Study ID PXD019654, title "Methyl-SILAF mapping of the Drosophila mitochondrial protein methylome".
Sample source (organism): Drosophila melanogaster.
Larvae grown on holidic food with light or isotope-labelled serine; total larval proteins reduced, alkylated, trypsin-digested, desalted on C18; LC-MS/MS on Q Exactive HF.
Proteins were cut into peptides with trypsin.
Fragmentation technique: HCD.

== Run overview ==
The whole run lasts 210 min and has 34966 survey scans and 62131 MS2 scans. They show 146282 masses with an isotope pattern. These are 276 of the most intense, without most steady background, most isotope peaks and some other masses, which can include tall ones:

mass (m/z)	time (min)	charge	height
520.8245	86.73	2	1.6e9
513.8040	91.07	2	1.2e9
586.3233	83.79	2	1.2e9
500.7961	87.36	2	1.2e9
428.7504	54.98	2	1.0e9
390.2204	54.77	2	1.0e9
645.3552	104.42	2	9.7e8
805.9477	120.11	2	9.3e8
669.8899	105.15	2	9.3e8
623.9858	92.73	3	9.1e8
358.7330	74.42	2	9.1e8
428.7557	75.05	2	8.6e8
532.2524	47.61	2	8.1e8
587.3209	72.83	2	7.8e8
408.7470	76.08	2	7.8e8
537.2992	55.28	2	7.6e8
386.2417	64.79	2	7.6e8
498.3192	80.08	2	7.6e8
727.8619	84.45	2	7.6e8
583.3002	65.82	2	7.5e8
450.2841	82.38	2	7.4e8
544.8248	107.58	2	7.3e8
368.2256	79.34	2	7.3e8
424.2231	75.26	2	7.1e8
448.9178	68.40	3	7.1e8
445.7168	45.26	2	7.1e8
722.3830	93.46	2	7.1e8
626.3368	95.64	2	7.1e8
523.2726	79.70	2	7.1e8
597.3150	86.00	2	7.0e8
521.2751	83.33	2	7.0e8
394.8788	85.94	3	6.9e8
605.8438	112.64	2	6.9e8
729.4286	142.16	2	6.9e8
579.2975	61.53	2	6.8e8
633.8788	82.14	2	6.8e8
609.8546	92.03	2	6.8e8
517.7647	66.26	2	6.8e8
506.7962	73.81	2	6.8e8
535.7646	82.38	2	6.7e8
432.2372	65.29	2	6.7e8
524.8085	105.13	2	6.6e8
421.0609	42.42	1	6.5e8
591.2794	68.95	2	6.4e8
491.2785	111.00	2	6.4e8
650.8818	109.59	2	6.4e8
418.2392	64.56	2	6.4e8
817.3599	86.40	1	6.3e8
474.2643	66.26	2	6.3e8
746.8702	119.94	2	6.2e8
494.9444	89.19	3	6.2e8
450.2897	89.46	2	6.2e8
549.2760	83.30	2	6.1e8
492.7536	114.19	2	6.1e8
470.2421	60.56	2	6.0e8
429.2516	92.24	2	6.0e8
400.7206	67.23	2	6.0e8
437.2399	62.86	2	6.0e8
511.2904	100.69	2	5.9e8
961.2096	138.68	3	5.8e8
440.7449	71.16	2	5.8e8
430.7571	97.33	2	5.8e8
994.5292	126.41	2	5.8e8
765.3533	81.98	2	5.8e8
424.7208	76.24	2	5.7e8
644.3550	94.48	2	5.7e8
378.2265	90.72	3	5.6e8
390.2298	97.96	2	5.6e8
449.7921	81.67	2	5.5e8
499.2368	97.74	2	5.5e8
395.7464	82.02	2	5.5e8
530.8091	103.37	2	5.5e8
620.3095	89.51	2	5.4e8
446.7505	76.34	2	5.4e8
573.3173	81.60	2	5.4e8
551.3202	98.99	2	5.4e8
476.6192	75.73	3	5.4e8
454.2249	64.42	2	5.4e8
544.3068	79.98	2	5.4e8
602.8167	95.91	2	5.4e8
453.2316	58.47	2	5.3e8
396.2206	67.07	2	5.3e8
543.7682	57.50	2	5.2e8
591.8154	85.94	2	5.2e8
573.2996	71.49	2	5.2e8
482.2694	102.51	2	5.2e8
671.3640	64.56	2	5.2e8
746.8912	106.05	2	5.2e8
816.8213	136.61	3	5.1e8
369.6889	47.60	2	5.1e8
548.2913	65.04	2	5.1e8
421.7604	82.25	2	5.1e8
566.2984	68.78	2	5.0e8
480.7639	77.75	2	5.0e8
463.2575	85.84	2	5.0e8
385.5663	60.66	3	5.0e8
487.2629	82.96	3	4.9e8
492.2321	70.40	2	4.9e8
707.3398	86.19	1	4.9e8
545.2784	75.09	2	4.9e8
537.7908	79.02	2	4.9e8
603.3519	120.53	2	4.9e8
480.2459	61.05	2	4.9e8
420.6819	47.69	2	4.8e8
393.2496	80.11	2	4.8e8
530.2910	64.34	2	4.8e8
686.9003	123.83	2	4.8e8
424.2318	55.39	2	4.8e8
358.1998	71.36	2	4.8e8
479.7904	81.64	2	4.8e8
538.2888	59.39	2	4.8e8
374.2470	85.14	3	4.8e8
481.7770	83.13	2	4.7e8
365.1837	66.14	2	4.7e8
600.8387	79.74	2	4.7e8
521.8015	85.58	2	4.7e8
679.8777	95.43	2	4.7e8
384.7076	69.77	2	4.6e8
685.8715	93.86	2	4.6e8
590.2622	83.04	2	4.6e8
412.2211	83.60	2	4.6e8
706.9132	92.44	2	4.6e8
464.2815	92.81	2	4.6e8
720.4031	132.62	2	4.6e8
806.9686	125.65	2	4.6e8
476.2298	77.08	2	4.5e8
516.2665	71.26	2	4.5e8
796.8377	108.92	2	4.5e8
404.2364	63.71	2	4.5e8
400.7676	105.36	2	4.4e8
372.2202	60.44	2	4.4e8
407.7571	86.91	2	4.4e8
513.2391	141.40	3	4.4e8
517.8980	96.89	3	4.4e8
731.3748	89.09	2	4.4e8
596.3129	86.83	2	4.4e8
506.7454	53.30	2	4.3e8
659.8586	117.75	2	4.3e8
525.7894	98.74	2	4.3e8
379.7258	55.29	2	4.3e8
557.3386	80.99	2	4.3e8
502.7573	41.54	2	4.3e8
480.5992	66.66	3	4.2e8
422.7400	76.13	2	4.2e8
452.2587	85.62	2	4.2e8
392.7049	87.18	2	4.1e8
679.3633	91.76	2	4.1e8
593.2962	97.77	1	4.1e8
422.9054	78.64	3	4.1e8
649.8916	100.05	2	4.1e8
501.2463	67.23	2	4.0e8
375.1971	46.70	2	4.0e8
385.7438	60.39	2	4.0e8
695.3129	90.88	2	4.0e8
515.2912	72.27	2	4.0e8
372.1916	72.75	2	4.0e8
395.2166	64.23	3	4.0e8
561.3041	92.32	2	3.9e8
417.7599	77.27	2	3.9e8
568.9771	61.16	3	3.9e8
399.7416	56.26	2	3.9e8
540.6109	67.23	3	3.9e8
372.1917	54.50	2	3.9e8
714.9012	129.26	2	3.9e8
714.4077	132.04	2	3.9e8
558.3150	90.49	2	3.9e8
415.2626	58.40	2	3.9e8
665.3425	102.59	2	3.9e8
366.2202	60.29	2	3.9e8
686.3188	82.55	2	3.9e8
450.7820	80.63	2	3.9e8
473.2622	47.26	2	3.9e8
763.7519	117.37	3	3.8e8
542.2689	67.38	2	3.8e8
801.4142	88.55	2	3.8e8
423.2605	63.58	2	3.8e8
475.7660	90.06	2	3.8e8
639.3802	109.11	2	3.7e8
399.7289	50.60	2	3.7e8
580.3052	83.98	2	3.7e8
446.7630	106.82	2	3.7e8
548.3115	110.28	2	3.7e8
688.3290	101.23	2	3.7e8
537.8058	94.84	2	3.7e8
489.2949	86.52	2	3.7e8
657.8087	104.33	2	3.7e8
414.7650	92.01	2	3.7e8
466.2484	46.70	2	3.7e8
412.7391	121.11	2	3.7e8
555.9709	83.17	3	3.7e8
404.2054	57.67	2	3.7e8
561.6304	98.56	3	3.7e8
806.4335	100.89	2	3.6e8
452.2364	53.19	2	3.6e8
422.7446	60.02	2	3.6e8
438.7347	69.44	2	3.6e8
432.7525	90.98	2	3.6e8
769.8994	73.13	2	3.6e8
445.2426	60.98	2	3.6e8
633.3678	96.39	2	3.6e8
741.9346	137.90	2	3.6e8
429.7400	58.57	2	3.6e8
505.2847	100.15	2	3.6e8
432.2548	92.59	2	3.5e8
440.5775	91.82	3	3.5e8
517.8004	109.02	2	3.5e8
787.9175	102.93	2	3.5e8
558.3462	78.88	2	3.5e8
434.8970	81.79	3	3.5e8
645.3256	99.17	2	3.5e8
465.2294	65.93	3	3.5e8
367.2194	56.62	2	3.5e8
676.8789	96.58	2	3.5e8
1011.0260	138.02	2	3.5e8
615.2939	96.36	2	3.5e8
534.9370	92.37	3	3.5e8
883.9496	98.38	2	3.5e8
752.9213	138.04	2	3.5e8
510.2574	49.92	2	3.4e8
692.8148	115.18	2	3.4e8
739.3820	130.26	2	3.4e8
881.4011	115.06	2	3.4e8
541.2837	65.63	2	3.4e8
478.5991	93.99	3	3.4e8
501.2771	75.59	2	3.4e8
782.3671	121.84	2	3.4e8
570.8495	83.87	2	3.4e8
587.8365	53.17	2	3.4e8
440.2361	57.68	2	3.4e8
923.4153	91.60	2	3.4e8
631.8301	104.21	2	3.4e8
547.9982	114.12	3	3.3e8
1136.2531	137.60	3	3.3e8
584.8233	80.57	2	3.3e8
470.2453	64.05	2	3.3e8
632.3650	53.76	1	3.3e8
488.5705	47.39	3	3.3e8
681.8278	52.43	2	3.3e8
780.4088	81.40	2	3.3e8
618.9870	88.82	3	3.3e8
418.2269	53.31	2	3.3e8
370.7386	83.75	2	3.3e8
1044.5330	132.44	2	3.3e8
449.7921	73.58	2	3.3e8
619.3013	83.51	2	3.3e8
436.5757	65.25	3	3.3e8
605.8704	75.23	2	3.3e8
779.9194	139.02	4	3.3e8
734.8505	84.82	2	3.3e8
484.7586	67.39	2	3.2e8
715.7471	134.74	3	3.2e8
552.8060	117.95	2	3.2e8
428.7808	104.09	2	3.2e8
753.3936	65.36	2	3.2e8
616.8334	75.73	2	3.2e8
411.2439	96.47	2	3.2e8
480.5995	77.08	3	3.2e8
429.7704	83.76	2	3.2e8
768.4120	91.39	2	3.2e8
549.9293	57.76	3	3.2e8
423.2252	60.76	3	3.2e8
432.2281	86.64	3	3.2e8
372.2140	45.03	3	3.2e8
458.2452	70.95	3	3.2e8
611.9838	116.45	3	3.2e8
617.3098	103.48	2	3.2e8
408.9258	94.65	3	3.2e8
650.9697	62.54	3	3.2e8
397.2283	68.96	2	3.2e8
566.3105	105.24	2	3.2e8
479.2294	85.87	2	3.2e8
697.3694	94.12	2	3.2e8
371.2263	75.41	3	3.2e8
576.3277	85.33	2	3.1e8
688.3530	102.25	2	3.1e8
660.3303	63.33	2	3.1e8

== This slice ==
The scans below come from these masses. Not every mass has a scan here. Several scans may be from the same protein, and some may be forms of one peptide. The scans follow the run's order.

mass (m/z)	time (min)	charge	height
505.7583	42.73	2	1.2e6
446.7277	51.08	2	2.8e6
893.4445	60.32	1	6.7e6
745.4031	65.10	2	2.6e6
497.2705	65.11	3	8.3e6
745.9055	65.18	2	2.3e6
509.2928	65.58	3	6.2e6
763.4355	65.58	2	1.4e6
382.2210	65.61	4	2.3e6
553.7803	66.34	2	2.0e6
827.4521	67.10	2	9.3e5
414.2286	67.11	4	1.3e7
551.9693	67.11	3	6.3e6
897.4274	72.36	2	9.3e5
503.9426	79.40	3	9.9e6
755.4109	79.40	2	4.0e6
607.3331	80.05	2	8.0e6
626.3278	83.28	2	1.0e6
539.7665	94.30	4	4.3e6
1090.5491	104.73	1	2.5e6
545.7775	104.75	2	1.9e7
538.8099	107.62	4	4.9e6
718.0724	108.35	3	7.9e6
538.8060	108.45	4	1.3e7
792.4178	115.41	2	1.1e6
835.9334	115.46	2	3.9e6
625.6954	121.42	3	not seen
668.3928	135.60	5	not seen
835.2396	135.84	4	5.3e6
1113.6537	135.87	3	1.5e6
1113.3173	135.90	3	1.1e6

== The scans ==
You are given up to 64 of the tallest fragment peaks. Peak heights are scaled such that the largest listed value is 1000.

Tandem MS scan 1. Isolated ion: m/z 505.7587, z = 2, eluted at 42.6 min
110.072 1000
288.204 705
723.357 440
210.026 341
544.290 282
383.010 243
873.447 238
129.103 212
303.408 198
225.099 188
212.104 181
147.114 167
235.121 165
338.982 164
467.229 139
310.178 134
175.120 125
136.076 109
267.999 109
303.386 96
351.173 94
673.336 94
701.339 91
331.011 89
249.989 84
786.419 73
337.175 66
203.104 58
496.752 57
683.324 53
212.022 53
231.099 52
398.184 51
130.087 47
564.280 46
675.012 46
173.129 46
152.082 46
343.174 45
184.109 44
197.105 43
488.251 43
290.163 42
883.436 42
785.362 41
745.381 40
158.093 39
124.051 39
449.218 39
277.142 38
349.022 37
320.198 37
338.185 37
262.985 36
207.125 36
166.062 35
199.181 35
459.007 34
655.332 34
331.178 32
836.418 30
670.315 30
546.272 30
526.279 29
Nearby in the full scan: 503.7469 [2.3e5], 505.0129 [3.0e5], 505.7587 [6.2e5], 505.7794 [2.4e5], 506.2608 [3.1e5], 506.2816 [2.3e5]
Peptide call: HSIEPHYK, high
Protein: GEO10172p1 (mRpS18C, Q9VA81)
Marked peaks: 110.072: Imm-H, 129.103: y1-H2O, 130.087: y1-NH3, 136.076: Imm-Y, 147.114: y1, 197.105: a2, 207.125: internal PH-CO, 225.099: b2, 235.121: internal PH, 310.178: y2, 337.175: y5++, 338.185: b3, 351.173: b6++, 398.184: internal PHY, 449.218: b4-H2O, 467.229: b4, 496.752: parent-H2O++, 526.279: y4-H2O, 544.290: y4, 546.272: b5-H2O, 564.280: b5, 655.332: y5-H2O, 673.336: y5, 683.324: b6-H2O, 701.339: b6, 786.419: y6, 873.447: y7

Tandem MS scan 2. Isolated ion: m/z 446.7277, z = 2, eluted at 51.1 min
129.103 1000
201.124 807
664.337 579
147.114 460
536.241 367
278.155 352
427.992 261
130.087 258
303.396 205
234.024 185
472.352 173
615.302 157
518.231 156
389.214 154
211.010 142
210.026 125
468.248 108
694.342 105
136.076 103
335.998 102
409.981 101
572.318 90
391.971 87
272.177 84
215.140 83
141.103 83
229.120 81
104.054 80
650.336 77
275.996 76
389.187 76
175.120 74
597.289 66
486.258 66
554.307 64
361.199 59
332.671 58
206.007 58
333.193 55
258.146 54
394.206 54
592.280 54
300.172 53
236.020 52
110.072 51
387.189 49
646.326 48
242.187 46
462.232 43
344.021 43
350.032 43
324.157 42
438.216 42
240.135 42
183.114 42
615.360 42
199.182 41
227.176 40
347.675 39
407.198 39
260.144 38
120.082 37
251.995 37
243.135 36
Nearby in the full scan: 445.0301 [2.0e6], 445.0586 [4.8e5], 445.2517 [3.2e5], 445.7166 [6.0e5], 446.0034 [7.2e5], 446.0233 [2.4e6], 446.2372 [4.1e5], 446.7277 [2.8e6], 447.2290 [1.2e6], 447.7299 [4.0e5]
Peptide call: DLKEEMK, high
Protein: Complex I intermediate-associated protein 30, mitochondrial (NdufAF1, Q9VAI1)
Marked peaks: 104.054: Imm-M, 129.103: y1-H2O, 130.087: y1-NH3, 147.114: y1, 201.124: a2, 229.120: b2, 240.135: internal KE-H2O, 242.187: internal LK, 258.146: internal KE, 260.144: y2-H2O, 278.155: y2, 324.157: y5-NH3++, 332.671: y5++, 387.189: internal KEE, 389.187: y3-H2O, 389.214: y6++, 407.198: y3, 438.216: parent-NH3++, 468.248: b4-H2O, 486.258: b4, 518.231: y4-H2O, 536.241: y4, 597.289: b5-H2O, 615.302: b5, 646.326: y5-H2O, 664.337: y5

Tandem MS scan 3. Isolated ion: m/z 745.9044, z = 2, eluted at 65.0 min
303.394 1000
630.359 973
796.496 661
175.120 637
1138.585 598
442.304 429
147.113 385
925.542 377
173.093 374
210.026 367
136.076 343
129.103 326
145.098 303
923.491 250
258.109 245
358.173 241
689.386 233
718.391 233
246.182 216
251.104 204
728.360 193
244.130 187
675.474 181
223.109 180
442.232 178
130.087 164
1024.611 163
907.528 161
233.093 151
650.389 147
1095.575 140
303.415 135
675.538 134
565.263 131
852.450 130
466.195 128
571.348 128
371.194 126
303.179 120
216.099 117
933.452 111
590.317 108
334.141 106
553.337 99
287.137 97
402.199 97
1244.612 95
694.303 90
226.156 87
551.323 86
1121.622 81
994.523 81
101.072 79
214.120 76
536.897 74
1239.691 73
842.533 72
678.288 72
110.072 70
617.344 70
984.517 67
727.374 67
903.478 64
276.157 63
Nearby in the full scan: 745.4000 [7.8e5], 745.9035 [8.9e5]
Peptide call: YSTNVEPKEPVVK at M+1, high
Protein: (S)-3-amino-2-methylpropionate transaminase (Gabat, Q8MYV0)
Marked peaks: 129.103: y1-H2O, 130.087: y1-NH3, 136.076: Imm-Y, 147.113: y1, 223.109: a2, 233.093: b2-H2O, 246.182: y2, 251.104: b2, 334.141: b3-H2O, 402.199: internal STNV, 442.304: y4, 466.195: b4, 551.323: internal PKEPV, 553.337: y5-H2O, 565.263: b5, 571.348: y5, 650.389: internal PKEPVV, 694.303: b6, 796.496: y7, 907.528: y8-H2O, 925.542: y8, 1024.611: y9, 1121.622: y10-NH3, 1239.691: y11, 1244.612: b11

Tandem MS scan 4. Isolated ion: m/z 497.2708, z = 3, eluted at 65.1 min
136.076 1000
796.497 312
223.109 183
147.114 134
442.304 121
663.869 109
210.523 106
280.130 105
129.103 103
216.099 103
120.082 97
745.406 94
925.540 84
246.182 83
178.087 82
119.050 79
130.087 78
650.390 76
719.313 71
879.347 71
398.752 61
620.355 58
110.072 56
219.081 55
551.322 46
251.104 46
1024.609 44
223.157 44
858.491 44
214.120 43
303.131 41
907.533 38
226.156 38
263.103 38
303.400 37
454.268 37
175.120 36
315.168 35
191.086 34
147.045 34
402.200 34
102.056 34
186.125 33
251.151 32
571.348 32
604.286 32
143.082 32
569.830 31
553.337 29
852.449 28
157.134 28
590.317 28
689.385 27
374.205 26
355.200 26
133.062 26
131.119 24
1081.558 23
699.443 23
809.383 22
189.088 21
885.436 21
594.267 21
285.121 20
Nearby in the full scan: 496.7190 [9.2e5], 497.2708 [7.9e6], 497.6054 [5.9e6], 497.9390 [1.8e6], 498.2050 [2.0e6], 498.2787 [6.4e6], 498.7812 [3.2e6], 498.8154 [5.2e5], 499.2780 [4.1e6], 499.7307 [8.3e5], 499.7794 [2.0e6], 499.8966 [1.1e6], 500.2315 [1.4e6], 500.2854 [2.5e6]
Peptide call: YSTNVEPKEPVVK, high
Protein: (S)-3-amino-2-methylpropionate transaminase (Gabat, Q8MYV0)
Marked peaks: 102.056: Imm-E, 129.103: y1-H2O, 130.087: y1-NH3, 136.076: Imm-Y, 147.114: y1, 186.125: internal NV-CO, 189.088: internal ST, 214.120: internal NV, 216.099: internal TN, 223.109: a2, 226.156: internal PK, 246.182: y2, 251.104: b2, 285.121: internal STN-H2O, 303.131: internal STN, 315.168: internal TNV, 355.200: internal EPK, 398.752: y7++, 402.200: internal STNV, 442.304: y4, 454.268: y8-H2O++, 551.322: internal PKEPV, 553.337: y5-H2O, 569.830: y10++, 571.348: y5, 620.355: y11++, 650.390: internal PKEPVV, 663.869: y12++, 699.443: y6, 745.406: parent++, 796.497: y7, 907.533: y8-H2O, 925.540: y8, 1024.609: y9

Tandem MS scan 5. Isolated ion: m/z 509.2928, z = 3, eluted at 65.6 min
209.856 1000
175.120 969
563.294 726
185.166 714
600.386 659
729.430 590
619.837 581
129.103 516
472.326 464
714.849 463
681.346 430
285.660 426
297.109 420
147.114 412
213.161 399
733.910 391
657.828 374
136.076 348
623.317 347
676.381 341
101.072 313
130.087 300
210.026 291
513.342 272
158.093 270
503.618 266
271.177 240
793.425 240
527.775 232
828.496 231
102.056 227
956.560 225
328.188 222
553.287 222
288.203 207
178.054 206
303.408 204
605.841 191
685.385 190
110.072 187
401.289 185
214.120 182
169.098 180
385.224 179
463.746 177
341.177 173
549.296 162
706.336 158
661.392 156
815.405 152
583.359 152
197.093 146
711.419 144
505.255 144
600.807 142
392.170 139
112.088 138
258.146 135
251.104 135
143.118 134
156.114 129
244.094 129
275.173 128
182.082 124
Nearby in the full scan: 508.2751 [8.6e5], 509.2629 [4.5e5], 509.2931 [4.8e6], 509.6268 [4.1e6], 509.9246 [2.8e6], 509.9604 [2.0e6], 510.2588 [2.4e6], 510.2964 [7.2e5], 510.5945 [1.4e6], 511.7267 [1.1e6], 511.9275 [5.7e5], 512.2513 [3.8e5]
Peptide call: RRQEQVEQAILR, high
Protein: GEO10172p1 (mRpS18C, Q9VA81)
Marked peaks: 101.072: Imm-Q, 102.056: Imm-E, 112.088: Imm-R-NH3, 158.093: y1-NH3, 175.120: y1, 271.177: y2-NH3, 285.660: b4++, 288.203: y2, 341.177: b5-NH3++, 401.289: y3, 463.746: b7++, 472.326: y4, 503.618: parent-NH3+++, 527.775: b8++, 553.287: b4-NH3, 563.294: b9++, 583.359: y5-NH3, 600.386: y5, 619.837: b10++, 676.381: b11++, 681.346: b5-NH3, 685.385: y11++, 711.419: y6-H2O, 729.430: y6, 828.496: y7, 956.560: y8

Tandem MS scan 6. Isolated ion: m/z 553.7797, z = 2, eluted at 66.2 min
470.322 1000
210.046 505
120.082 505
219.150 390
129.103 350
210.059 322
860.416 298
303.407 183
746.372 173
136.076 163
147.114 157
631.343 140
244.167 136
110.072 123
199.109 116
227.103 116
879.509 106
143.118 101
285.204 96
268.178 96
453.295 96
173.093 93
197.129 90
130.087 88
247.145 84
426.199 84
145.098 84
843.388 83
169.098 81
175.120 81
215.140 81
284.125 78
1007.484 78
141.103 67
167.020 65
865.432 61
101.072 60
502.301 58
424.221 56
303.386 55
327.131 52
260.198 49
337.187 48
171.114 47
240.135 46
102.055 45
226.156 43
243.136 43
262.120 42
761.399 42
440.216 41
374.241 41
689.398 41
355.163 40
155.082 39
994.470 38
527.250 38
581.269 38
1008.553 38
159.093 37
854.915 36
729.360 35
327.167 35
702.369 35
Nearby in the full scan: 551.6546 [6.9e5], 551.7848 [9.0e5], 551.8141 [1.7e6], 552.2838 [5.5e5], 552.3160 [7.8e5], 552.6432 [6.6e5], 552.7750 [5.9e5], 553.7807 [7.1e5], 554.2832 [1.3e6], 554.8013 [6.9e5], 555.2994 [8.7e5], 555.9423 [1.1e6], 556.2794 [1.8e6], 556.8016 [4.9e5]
Peptide call: VFNN[+0.9840]EQNLK, high
Protein: a variant or close relative of (S)-3-amino-2-methylpropionate transaminase (Gabat, Q8MYV0)
Marked peaks: 101.072: Imm-Q, 102.055: Imm-E, 120.082: Imm-F, 129.103: y1-H2O, 130.087: y1-NH3, 147.114: y1, 219.150: a2, 247.145: b2, 260.198: y2, 374.241: y3, 502.301: y4, 631.343: y5, 746.372: y6, 843.388: y7-NH3, 860.416: y7, 1007.484: y8

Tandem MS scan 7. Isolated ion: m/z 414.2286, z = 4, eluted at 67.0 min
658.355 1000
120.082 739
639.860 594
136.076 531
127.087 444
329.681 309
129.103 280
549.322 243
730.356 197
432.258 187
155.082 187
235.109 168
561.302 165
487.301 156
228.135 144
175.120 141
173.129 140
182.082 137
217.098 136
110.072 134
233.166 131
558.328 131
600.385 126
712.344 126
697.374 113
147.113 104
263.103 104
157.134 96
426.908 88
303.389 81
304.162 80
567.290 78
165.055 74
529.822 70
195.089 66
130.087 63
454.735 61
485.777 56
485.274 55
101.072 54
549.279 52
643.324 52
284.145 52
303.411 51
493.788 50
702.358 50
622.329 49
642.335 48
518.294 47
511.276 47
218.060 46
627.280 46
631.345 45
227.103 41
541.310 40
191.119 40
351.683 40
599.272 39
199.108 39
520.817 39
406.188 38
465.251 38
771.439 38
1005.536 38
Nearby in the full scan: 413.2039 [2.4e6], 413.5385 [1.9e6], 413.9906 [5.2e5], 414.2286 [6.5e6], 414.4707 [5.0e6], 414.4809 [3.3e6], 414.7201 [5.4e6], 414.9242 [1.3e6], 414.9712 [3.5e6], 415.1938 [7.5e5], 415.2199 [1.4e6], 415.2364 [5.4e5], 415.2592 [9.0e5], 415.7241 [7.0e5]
Peptide call: LFDPERPVRPHKY, fairly high
Protein: GEO10172p1 (mRpS18C, Q9VA81)
Marked peaks: 110.072: Imm-H, 120.082: Imm-F, 136.076: Imm-Y, 182.082: y1, 233.166: a2, 426.908: y10+++, 465.251: y11+++, 518.294: y8-NH3++, 631.345: y10-NH3++, 639.860: y10++, 697.374: y11++
Likely interfering peptide: GPSLGHTAYIPEKER [z=4] - 155.082: b2, 175.120: y1, 304.162: y2, 432.258: y3, 549.279: b6, 561.302: y4, 658.355: y5, 771.439: y6, 1005.536: y8

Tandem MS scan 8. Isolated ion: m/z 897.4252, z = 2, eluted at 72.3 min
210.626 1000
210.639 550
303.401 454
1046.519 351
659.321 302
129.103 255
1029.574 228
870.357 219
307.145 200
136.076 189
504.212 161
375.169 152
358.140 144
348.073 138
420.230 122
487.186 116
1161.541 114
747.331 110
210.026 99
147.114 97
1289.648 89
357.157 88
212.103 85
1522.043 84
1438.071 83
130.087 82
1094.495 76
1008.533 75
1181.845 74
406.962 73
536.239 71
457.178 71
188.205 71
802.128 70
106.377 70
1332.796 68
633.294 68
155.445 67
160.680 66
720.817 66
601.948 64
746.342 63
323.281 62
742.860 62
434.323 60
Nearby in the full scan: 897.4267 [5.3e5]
Peptide call: NPYEKDPQQC[+57.0215]ILC[+57.0215]K at M+1, high
Protein: GEO10172p1 (mRpS18C, Q9VA81)
Marked peaks: 129.103: y1-H2O, 130.087: y1-NH3, 136.076: Imm-Y, 147.114: y1, 212.103: b2, 307.145: y2, 357.157: b3-H2O, 358.140: b3-NH3, 375.169: b3, 420.230: y3, 487.186: b4-NH3, 504.212: b4, 536.239: internal YEKD, 633.294: internal PYEKD, 747.331: b6, 1046.519: y8, 1161.541: y9, 1289.648: y10

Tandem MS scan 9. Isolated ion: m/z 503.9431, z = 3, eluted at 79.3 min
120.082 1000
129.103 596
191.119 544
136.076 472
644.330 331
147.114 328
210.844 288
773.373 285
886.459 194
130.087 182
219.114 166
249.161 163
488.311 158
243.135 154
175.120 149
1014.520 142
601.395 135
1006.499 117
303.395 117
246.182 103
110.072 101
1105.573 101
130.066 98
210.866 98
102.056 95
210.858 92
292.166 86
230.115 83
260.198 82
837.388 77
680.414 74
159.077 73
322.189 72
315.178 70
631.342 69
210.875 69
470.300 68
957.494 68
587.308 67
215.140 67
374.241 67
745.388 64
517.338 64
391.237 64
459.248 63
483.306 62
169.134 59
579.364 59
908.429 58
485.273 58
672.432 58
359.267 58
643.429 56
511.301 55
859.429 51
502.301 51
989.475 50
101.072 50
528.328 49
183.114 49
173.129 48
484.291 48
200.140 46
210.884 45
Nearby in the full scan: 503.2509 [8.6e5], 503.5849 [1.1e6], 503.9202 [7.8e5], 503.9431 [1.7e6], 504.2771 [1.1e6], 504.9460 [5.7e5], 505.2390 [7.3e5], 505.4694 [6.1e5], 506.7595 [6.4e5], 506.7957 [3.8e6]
Compared with scan 6, the neutral mass is about 403.26 Da heavier. The peaks in common include that scan's y1, y2, y3, y4 and y5.
Peptide call: LYKVFNNEQNLK, high
Protein: a variant or close relative of (S)-3-amino-2-methylpropionate transaminase (Gabat, Q8MYV0)
Marked peaks: 101.072: Imm-Q, 102.056: Imm-E, 120.082: Imm-F, 129.103: y1-H2O, 130.087: y1-NH3, 136.076: Imm-Y, 147.114: y1, 249.161: a2, 260.198: y2, 374.241: y3, 391.237: internal YKV, 484.291: y4-H2O, 485.273: y4-NH3, 502.301: y4, 631.342: y5, 745.388: y6, 859.429: y7, 989.475: y8-NH3, 1006.499: y8, 1105.573: y9

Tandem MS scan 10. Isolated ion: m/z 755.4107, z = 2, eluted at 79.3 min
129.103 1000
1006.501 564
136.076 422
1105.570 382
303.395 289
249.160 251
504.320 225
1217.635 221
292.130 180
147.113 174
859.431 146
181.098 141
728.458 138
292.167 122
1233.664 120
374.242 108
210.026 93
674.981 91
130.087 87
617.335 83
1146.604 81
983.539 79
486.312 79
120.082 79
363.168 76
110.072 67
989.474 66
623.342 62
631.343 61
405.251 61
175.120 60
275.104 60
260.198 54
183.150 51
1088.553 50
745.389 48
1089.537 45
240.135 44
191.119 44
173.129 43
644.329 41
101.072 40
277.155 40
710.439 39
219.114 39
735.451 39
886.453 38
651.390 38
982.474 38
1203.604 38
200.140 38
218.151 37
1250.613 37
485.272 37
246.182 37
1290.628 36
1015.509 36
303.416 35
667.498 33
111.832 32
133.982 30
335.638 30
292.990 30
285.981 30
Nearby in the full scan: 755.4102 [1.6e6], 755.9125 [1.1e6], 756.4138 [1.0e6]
Same neutral mass as scan 9, in a different charge state and at about the same time. The peaks in common include scan 9's y1, y2, y3, y5, y6, y7, y8 and y9.
Peptide call: LYKVFNNEQNLK, high
Protein: a variant or close relative of (S)-3-amino-2-methylpropionate transaminase (Gabat, Q8MYV0)
Marked peaks: 101.072: Imm-Q, 120.082: Imm-F, 129.103: y1-H2O, 130.087: y1-NH3, 136.076: Imm-Y, 147.113: y1, 249.160: a2, 260.198: y2, 277.155: b2, 292.167: internal YK, 374.242: y3, 405.251: b3, 485.272: y4-NH3, 486.312: b4-H2O, 504.320: b4, 617.335: y10++, 631.343: y5, 651.390: b5, 745.389: y6, 859.431: y7, 989.474: y8-NH3, 1006.501: y8, 1105.570: y9, 1233.664: y10, 1250.613: b10

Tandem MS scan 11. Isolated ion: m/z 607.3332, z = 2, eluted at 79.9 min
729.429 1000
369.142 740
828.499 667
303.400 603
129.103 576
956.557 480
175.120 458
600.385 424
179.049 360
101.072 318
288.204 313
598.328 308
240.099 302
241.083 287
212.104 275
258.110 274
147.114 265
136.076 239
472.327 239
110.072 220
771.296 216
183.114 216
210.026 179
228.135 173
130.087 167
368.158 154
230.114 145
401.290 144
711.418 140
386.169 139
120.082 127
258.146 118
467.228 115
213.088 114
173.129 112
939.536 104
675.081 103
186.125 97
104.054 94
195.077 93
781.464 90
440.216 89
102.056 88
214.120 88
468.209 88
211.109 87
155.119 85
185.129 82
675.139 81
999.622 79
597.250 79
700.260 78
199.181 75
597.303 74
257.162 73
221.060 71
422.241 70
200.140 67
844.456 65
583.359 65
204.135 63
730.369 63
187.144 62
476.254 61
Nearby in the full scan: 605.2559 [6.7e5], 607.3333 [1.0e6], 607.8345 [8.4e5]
Relative to scan 5, this peptide measures about 312.20 Da lighter. The peaks in common include scan 5's y1, y2, y3, y4, y5, y6, y7 and y8.
Peptide call: QEQVEQAILR, high
Protein: GEO10172p1 (mRpS18C, Q9VA81)
Marked peaks: 101.072: a1, 102.056: Imm-E, 175.120: y1, 185.129: internal AI, 200.140: internal QV-CO, 228.135: internal QV, 230.114: a2, 240.099: b2-H2O, 241.083: b2-NH3, 258.110: b2, 288.204: y2, 368.158: b3-H2O, 369.142: b3-NH3, 386.169: b3, 401.290: y3, 467.228: b4-H2O, 468.209: b4-NH3, 472.327: y4, 583.359: y5-NH3, 597.250: b5-NH3, 598.328: parent-H2O++, 600.385: y5, 711.418: y6-H2O, 729.429: y6, 828.499: y7, 939.536: y8-NH3, 956.557: y8

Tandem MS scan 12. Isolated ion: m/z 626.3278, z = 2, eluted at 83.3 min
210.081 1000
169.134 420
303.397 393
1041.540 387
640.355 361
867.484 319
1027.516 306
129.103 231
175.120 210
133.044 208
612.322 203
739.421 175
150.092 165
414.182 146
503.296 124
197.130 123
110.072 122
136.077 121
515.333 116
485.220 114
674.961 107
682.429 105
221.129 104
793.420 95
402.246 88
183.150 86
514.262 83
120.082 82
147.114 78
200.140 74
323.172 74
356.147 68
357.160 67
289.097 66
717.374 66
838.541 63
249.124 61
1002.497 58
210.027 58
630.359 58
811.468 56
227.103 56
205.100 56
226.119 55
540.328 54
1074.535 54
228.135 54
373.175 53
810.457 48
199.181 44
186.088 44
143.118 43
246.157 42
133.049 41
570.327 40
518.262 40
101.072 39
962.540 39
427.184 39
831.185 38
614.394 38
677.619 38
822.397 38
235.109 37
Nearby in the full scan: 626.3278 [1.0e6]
Peptide call: no peptide assigned

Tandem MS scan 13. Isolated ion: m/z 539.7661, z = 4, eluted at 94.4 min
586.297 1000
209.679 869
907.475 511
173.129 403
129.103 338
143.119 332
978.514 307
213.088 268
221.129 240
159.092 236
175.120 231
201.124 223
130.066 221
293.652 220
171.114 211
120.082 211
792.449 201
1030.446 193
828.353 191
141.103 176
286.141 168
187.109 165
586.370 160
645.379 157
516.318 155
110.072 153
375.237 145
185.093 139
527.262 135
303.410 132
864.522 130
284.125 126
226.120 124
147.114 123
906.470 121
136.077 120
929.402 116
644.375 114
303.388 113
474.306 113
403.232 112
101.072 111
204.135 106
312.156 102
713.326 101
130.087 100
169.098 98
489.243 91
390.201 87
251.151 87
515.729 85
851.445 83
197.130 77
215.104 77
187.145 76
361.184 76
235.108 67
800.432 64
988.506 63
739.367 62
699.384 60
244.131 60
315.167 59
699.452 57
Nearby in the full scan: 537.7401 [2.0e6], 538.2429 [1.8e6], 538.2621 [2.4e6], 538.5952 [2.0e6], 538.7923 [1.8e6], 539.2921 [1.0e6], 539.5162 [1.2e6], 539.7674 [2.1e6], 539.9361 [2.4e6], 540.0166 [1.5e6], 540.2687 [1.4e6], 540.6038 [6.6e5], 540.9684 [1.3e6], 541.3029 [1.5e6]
Peptide call: APDVLDKWTVTTDADHGEGK at M+1, high
Protein: Complex I intermediate-associated protein 30, mitochondrial (NdufAF1, Q9VAI1)
Marked peaks: 110.072: Imm-H, 129.103: y1-H2O, 130.087: y1-NH3, 141.103: a2, 147.114: y1, 159.092: Imm-W, 169.098: b2, 187.109: y2-NH3, 204.135: y2, 284.125: b3, 312.156: internal PDV, 315.167: y3-H2O, 390.201: y4, 515.729: y10++, 527.262: y5, 713.326: y7, 828.353: y8, 907.475: b8-H2O, 929.402: y9, 1030.446: y10

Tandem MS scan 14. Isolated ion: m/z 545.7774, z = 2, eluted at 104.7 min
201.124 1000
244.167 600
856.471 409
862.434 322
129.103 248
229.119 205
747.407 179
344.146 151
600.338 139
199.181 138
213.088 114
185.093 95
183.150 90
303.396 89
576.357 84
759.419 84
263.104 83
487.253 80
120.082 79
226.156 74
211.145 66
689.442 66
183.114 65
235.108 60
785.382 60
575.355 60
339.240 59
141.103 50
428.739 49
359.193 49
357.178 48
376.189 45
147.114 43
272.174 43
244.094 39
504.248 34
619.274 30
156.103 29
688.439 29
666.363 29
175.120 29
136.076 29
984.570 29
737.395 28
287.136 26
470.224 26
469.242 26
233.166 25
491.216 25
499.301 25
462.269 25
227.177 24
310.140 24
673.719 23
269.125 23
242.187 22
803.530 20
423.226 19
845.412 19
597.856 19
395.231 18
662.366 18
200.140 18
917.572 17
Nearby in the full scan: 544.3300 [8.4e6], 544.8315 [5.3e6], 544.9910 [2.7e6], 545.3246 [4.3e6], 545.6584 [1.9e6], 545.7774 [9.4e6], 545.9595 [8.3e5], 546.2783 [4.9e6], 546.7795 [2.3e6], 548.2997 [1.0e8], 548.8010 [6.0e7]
Peptide call: DLDFLQDPK, high
Protein: GEO10172p1 (mRpS18C, Q9VA81)
Marked peaks: 120.082: Imm-F, 129.103: y1-H2O, 147.114: y1, 185.093: internal DP-CO, 201.124: a2, 213.088: internal DP, 226.156: y2-H2O, 229.119: b2, 235.108: internal DF-CO, 244.094: internal QD, 244.167: y2, 263.104: internal DF, 344.146: b3, 357.178: internal LQD, 359.193: y3, 376.189: internal LDF, 469.242: y4-H2O, 470.224: y4-NH3, 487.253: y4, 491.216: b4, 504.248: internal DFLQ, 600.338: y5, 747.407: y6, 845.412: y7-NH3, 862.434: y7
Likely interfering peptide: LLPDPLKPPYVQPR [z=3] - 175.120: y1, 227.177: b2, 272.174: y2, 499.301: y4, 662.366: y5, 759.419: y6, 856.471: y7, 984.570: y8

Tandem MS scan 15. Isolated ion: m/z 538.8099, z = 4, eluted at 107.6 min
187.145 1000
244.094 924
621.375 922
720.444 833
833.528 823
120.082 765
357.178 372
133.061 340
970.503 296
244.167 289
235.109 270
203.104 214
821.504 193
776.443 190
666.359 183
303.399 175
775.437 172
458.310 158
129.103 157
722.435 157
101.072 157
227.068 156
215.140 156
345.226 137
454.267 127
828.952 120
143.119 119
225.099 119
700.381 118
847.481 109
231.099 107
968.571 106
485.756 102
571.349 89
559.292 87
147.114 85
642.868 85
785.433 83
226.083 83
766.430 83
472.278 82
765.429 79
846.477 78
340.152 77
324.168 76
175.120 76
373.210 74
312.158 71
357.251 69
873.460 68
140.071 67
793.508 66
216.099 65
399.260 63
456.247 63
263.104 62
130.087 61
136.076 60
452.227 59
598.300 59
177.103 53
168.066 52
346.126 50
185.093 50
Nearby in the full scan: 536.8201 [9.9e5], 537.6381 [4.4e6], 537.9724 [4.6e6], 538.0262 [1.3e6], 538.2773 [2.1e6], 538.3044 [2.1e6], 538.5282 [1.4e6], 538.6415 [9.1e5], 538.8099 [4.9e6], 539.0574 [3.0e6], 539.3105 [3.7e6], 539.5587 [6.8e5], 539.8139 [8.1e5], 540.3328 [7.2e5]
Peptide call: TLINRPALGVFPGKEWPEK, fairly high
Protein: a variant or close relative of (S)-3-amino-2-methylpropionate transaminase (Gabat, Q8MYV0)
Marked peaks: 120.082: Imm-F, 129.103: y1-H2O, 130.087: y1-NH3, 147.114: y1, 187.145: a2, 215.140: b2, 373.210: y3, 485.756: y8++, 559.292: y4, 598.300: internal PGKEW, 970.503: y8
Likely interfering peptide: TLSHVQVAGFVDLPK [z=3] - 244.167: y2, 357.251: y3, 472.278: y4, 571.349: y5, 666.359: b6, 765.429: b7, 775.437: y7, 846.477: y8

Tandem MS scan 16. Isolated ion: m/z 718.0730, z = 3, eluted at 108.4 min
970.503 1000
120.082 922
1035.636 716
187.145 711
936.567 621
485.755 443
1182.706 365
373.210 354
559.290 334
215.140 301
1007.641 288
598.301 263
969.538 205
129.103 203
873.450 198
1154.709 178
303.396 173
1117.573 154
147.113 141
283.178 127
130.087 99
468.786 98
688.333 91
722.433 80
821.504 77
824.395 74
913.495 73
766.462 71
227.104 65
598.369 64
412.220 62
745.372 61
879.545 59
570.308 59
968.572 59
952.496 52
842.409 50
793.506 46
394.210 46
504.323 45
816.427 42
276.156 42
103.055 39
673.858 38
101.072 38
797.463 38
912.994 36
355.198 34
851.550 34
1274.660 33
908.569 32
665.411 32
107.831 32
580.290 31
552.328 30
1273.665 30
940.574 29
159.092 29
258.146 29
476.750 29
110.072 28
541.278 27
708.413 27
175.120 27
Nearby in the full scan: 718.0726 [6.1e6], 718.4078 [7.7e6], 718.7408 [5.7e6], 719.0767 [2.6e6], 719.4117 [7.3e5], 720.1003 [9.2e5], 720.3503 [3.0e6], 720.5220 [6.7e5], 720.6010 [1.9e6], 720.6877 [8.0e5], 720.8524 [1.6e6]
The same neutral mass as scan 15, at another charge. The peaks in common include scan 15's b2, y1, y3, y4, y8 and y8++.
Peptide call: TLINRPALGVFPGKEWPEK, high
Protein: a variant or close relative of (S)-3-amino-2-methylpropionate transaminase (Gabat, Q8MYV0)
Marked peaks: 120.082: Imm-F, 129.103: y1-H2O, 130.087: y1-NH3, 147.113: y1, 159.092: Imm-W, 187.145: a2, 215.140: b2, 227.104: internal PE, 258.146: y2-H2O, 276.156: y2, 283.178: internal PGK, 355.198: y3-H2O, 373.210: y3, 412.220: internal PGKE, 468.786: b9++, 476.750: y8-H2O++, 485.755: y8++, 541.278: y4-H2O, 559.290: y4, 598.301: internal PGKEW, 598.369: b5, 688.333: y5, 766.462: b7, 797.463: b15++, 816.427: y6, 851.550: a8, 873.450: y7, 879.545: b8, 908.569: a9, 912.994: y16++, 913.495: y16++ M+1, 936.567: b9, 952.496: y8-H2O, 969.538: y17++, 970.503: y8, 1007.641: a10, 1035.636: b10, 1117.573: y9, 1154.709: a11, 1182.706: b11, 1273.665: y11, 1274.660: y11 M+1

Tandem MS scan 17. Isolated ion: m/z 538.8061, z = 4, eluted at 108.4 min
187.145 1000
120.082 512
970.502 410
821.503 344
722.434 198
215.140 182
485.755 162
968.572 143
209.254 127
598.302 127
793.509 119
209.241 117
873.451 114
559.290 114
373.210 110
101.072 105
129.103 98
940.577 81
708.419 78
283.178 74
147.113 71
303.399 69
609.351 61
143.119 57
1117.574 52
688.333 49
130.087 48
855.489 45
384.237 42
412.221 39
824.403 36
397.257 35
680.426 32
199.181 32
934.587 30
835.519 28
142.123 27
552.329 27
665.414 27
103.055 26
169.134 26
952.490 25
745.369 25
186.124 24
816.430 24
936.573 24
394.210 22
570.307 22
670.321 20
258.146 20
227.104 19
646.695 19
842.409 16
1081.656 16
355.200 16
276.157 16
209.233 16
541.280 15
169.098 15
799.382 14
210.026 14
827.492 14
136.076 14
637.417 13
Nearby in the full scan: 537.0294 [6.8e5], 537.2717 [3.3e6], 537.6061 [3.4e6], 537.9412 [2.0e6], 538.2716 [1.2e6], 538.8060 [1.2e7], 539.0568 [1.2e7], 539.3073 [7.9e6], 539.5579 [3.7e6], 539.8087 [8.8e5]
Same neutral mass as scan 16, at another charge and at about the same time. Shared peaks include that scan's y3, y4, y5, y6, y7, y8, y8++ and y9.
Peptide call: TLINRPALGVFPGKEWPEK, high
Protein: a variant or close relative of (S)-3-amino-2-methylpropionate transaminase (Gabat, Q8MYV0)
Marked peaks: 120.082: Imm-F, 129.103: y1-H2O, 130.087: y1-NH3, 147.113: y1, 169.098: internal PA, 186.124: internal GK, 187.145: a2, 215.140: b2, 227.104: internal PE, 258.146: y2-H2O, 276.157: y2, 283.178: internal PGK, 355.200: y3-H2O, 373.210: y3, 384.237: internal INR, 412.221: internal PGKE, 485.755: y8++, 541.280: y4-H2O, 559.290: y4, 598.302: internal PGKEW, 646.695: y17+++, 670.321: y5-H2O, 688.333: y5, 816.430: y6, 873.451: y7, 936.573: b9, 952.490: y8-H2O, 970.502: y8, 1117.574: y9

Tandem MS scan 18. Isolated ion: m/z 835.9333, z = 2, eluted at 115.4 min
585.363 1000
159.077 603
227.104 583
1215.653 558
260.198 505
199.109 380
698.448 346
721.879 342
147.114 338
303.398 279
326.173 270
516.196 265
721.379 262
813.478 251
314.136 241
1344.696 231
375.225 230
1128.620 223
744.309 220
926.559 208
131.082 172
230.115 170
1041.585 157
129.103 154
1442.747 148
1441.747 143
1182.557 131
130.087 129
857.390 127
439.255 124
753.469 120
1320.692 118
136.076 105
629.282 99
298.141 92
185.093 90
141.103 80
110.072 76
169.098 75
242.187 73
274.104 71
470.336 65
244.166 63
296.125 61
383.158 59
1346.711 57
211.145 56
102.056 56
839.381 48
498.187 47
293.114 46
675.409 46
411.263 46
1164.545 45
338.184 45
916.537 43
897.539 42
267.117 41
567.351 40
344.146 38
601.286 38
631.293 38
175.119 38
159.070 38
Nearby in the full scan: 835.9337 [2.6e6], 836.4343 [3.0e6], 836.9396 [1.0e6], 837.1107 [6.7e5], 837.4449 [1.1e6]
Peptide call: SAAPESSDLDLPIDIK, high
Protein: GEO10172p1 (mRpS18C, Q9VA81)
Marked peaks: 102.056: Imm-E, 129.103: y1-H2O, 130.087: y1-NH3, 131.082: a2, 141.103: internal AP-CO, 147.114: y1, 159.077: b2, 169.098: internal AP, 199.109: internal PE-CO, 211.145: internal LP, 227.104: internal PE, 230.115: b3, 242.187: y2-H2O, 260.198: y2, 296.125: internal PES-H2O, 298.141: internal APE, 314.136: internal PES, 326.173: internal DLP, 344.146: internal DLD, 375.225: y3, 439.255: internal LDLP, 516.196: internal PESSD, 567.351: y5-H2O, 585.363: y5, 629.282: internal PESSDL, 698.448: y6, 721.379: y13++, 721.879: y13++ M+1, 813.478: y7, 926.559: y8, 1041.585: y9, 1128.620: y10, 1215.653: y11, 1344.696: y12, 1441.747: y13, 1442.747: y13 M+1

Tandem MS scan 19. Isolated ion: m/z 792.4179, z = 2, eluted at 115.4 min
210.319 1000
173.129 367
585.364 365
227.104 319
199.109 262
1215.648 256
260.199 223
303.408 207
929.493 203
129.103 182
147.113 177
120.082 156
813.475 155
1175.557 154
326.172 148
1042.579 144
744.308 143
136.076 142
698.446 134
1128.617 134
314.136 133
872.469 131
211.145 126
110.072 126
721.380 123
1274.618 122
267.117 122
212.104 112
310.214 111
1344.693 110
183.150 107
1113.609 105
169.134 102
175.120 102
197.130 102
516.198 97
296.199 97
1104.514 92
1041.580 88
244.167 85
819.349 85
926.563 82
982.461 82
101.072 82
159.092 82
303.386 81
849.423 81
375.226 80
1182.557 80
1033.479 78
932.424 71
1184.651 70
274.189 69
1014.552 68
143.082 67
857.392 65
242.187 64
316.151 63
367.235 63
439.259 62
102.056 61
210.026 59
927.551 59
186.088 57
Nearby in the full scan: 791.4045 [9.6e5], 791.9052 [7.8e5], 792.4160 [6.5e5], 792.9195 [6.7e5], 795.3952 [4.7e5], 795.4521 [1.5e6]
Relative to scan 18, this peptide measures about 87.03 Da lighter. Shared peaks include scan 18's y6, y7, y8, y9, y10, y11, y12 and y13++. Shifted by that mass: that scan's b3 to 143.082 (b2 here).
Peptide call: AAPESSDLDLPIDIK, high
Protein: GEO10172p1 (mRpS18C, Q9VA81)
Marked peaks: 102.056: Imm-E, 129.103: y1-H2O, 143.082: b2, 147.113: y1, 242.187: y2-H2O, 260.199: y2, 314.136: internal PES, 316.151: internal SDL, 326.172: internal DLP, 375.226: y3, 439.259: internal LDLP, 516.198: internal PESSD, 585.364: y5, 698.446: y6, 721.380: y13++, 813.475: y7, 926.563: y8, 1041.580: y9, 1128.617: y10, 1215.648: y11, 1344.693: y12

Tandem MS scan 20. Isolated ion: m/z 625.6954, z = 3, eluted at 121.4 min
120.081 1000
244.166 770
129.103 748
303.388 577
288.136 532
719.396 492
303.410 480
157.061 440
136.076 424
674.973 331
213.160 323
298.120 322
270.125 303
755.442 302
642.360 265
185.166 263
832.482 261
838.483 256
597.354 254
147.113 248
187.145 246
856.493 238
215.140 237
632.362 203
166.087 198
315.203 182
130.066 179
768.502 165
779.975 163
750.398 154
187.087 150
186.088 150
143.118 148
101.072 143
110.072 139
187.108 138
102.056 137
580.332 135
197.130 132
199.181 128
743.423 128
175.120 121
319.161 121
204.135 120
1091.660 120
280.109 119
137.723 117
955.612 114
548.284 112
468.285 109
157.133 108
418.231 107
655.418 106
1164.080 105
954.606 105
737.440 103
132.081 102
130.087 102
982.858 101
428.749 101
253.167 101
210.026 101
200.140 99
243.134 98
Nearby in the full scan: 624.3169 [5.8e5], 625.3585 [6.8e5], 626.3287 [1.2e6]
Peptide call: EWPEKLHSVLLNIAPK at M+1, high
Protein: a variant or close relative of (S)-3-amino-2-methylpropionate transaminase (Gabat, Q8MYV0)
Marked peaks: 102.056: a1, 110.072: Imm-H, 129.103: y1-H2O, 130.087: y1-NH3, 147.113: y1, 244.166: y2, 288.136: a2, 298.120: b2-H2O, 315.203: y3, 468.285: internal PEKL, 655.418: y6, 768.502: y7, 779.975: y14++, 954.606: y9, 955.612: y9 M+1, 1091.660: y10

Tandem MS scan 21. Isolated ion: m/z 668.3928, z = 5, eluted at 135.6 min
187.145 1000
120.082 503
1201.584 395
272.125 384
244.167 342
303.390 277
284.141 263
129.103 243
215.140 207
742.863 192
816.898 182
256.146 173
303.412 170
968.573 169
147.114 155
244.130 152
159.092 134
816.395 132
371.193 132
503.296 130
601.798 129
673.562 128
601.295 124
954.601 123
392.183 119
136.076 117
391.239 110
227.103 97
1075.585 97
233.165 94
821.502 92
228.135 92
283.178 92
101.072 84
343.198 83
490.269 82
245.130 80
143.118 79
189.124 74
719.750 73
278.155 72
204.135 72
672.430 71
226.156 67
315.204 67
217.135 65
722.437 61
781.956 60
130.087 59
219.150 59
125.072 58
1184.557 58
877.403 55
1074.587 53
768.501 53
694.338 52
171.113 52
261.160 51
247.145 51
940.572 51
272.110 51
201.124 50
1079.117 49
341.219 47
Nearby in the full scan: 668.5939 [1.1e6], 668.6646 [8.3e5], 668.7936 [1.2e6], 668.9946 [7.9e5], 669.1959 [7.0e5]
Peptide call: TLINRPALGVFPGKEWPEKLHSVLLNIAPK, low
Protein: a variant or close relative of (S)-3-amino-2-methylpropionate transaminase (Gabat, Q8MYV0), if the peptide is right
Marked peaks: 120.082: Imm-F, 129.103: y1-H2O, 130.087: y1-NH3, 147.114: y1, 159.092: Imm-W, 187.145: a2, 215.140: b2, 226.156: y2-H2O, 244.167: y2, 283.178: internal PGK, 315.204: y3, 341.219: internal LIN, 722.437: y13-H2O++, 768.501: y7, 954.601: y9

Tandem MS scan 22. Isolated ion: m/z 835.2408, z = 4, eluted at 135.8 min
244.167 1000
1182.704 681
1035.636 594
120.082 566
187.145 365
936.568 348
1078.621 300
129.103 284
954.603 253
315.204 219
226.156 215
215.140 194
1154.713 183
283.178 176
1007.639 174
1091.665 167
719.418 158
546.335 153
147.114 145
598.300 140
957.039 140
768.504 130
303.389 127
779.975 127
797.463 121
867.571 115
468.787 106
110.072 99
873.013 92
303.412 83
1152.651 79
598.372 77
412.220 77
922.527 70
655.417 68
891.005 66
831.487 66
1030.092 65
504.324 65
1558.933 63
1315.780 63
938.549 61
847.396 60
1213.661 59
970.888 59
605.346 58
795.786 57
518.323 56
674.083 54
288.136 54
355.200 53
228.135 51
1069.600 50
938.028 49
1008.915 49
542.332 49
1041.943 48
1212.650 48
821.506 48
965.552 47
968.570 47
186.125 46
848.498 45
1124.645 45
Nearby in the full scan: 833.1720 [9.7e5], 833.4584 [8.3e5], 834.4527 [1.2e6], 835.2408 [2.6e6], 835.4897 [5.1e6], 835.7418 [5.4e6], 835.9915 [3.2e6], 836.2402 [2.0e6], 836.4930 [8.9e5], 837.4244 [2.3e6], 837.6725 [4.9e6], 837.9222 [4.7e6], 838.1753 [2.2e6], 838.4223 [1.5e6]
Against scan 15, this peptide measures about 1185.72 Da heavier. The peaks in common include that scan's b2 and y1. Shifted by that mass, divided by the ion's charge: that scan's y3 to 1558.933 (y14 here), y8++ to 1078.621 (y19++ here).
Peptide call: TLINRPALGVFPGKEWPEKLHSVLLNIAPK, high
Protein: a variant or close relative of (S)-3-amino-2-methylpropionate transaminase (Gabat, Q8MYV0)
Marked peaks: 110.072: Imm-H, 120.082: Imm-F, 129.103: y1-H2O, 147.114: y1, 186.125: internal GK, 187.145: a2, 215.140: b2, 226.156: y2-H2O, 228.135: internal IN, 244.167: y2, 283.178: internal PGK, 315.204: y3, 355.200: internal PEK, 412.220: internal PGKE, 468.787: b9++, 518.323: b10++, 542.332: y5, 546.335: y10++, 598.300: internal PGKEW, 598.372: b5, 605.346: internal PEKLH, 655.417: y6, 719.418: y19+++, 768.504: y7, 779.975: y14++, 797.463: b15++, 867.571: y8, 873.013: y15++, 936.568: b9, 954.603: y9, 970.888: b26+++, 1007.639: a10, 1030.092: y18++, 1035.636: b10, 1041.943: y28+++, 1078.621: y19++, 1091.665: y10, 1154.713: a11, 1182.704: b11, 1558.933: y14

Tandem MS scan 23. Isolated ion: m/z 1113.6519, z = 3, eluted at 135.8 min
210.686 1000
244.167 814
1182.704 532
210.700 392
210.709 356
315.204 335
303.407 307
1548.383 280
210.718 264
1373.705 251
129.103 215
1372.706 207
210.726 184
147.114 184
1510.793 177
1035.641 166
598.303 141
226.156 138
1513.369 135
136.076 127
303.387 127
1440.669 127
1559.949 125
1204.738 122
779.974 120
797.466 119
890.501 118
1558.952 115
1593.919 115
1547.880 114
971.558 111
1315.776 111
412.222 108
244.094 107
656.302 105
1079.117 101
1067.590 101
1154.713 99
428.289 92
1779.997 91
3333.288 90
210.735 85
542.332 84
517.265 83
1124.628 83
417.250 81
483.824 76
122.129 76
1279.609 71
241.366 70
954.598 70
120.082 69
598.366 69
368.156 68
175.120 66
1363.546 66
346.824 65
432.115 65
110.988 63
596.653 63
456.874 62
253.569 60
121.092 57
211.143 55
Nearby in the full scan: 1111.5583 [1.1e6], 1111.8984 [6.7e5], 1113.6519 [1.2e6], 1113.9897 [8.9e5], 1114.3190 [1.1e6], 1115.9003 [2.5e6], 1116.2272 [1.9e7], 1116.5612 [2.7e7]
Peptide call: TLINRPALGVFPGKEWPEKLHSVLLNIAPK at M+1, fairly high
Protein: a variant or close relative of (S)-3-amino-2-methylpropionate transaminase (Gabat, Q8MYV0)
Marked peaks: 120.082: Imm-F, 129.103: y1-H2O, 147.114: y1, 226.156: y2-H2O, 244.167: y2, 315.204: y3, 412.222: internal PGKE, 417.250: internal LGVF, 428.289: y4, 542.332: y5, 598.303: internal PGKEW, 598.366: b5, 779.974: y14++, 797.466: b15++, 890.501: b16++, 954.598: y9, 1035.641: b10, 1067.590: b19++, 1154.713: a11, 1182.704: b11, 1204.738: y11, 1547.880: b28++, 1548.383: b28++ M+1, 1558.952: y14, 1559.949: y14 M+1, 1593.919: b15, 1779.997: b16

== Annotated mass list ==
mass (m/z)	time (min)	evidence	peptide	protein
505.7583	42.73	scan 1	HSIEPHYK	mRpS18C
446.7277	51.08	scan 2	DLKEEMK	NdufAF1
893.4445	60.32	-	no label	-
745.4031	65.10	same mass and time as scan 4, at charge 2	YSTNVEPKEPVVK	Gabat
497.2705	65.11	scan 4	YSTNVEPKEPVVK	Gabat
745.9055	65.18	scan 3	YSTNVEPKEPVVK at M+1	Gabat
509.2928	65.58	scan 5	RRQEQVEQAILR	mRpS18C
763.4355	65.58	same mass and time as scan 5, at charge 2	RRQEQVEQAILR	mRpS18C
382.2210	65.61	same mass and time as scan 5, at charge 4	RRQEQVEQAILR	mRpS18C
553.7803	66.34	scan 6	VFNN[+0.9840]EQNLK	a variant or close relative of Gabat
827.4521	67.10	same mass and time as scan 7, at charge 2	LFDPERPVRPHKY	mRpS18C
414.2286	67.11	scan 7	LFDPERPVRPHKY	mRpS18C
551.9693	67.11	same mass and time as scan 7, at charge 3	LFDPERPVRPHKY	mRpS18C
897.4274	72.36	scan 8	NPYEKDPQQC[+57.0215]ILC[+57.0215]K at M+1	mRpS18C
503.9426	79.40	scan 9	LYKVFNNEQNLK	a variant or close relative of Gabat
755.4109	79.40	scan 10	LYKVFNNEQNLK	a variant or close relative of Gabat
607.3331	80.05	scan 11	QEQVEQAILR	mRpS18C
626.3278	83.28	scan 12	no label	-
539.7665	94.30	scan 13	APDVLDKWTVTTDADHGEGK at M+1	NdufAF1
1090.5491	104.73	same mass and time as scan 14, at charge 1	DLDFLQDPK	mRpS18C
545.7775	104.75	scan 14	DLDFLQDPK	mRpS18C
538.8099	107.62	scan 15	TLINRPALGVFPGKEWPEK	a variant or close relative of Gabat
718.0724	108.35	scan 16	TLINRPALGVFPGKEWPEK	a variant or close relative of Gabat
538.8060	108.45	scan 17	TLINRPALGVFPGKEWPEK	a variant or close relative of Gabat
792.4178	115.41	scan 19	AAPESSDLDLPIDIK	mRpS18C
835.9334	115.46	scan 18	SAAPESSDLDLPIDIK	mRpS18C
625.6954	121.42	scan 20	EWPEKLHSVLLNIAPK at M+1	a variant or close relative of Gabat
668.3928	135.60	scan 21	TLINRPALGVFPGKEWPEKLHSVLLNIAPK (uncertain)	a variant or close relative of Gabat, if the peptide is right
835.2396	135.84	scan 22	TLINRPALGVFPGKEWPEKLHSVLLNIAPK	a variant or close relative of Gabat
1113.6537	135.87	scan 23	TLINRPALGVFPGKEWPEKLHSVLLNIAPK at M+1	a variant or close relative of Gabat
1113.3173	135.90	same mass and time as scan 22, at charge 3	TLINRPALGVFPGKEWPEKLHSVLLNIAPK	a variant or close relative of Gabat

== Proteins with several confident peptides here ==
- Scans 1, 5, 7, 8, 11, 14, 18 and 19: 8 peptides of GEO10172p1 (mRpS18C, Q9VA81). These scans cover residues 31-68, 95-106 and 119-140 of its 140 residues.
- Scans 2 and 13: 2 peptides of Complex I intermediate-associated protein 30, mitochondrial (NdufAF1, Q9VAI1). These scans cover residues 59-65 and 96-115 of its 296 residues.
- Scans 3, 4, 6, 9, 10, 15, 16, 17, 20, 22 and 23: 6 peptides of (S)-3-amino-2-methylpropionate transaminase (Gabat, Q8MYV0) or of its close relatives. Scan 21 may belong here too.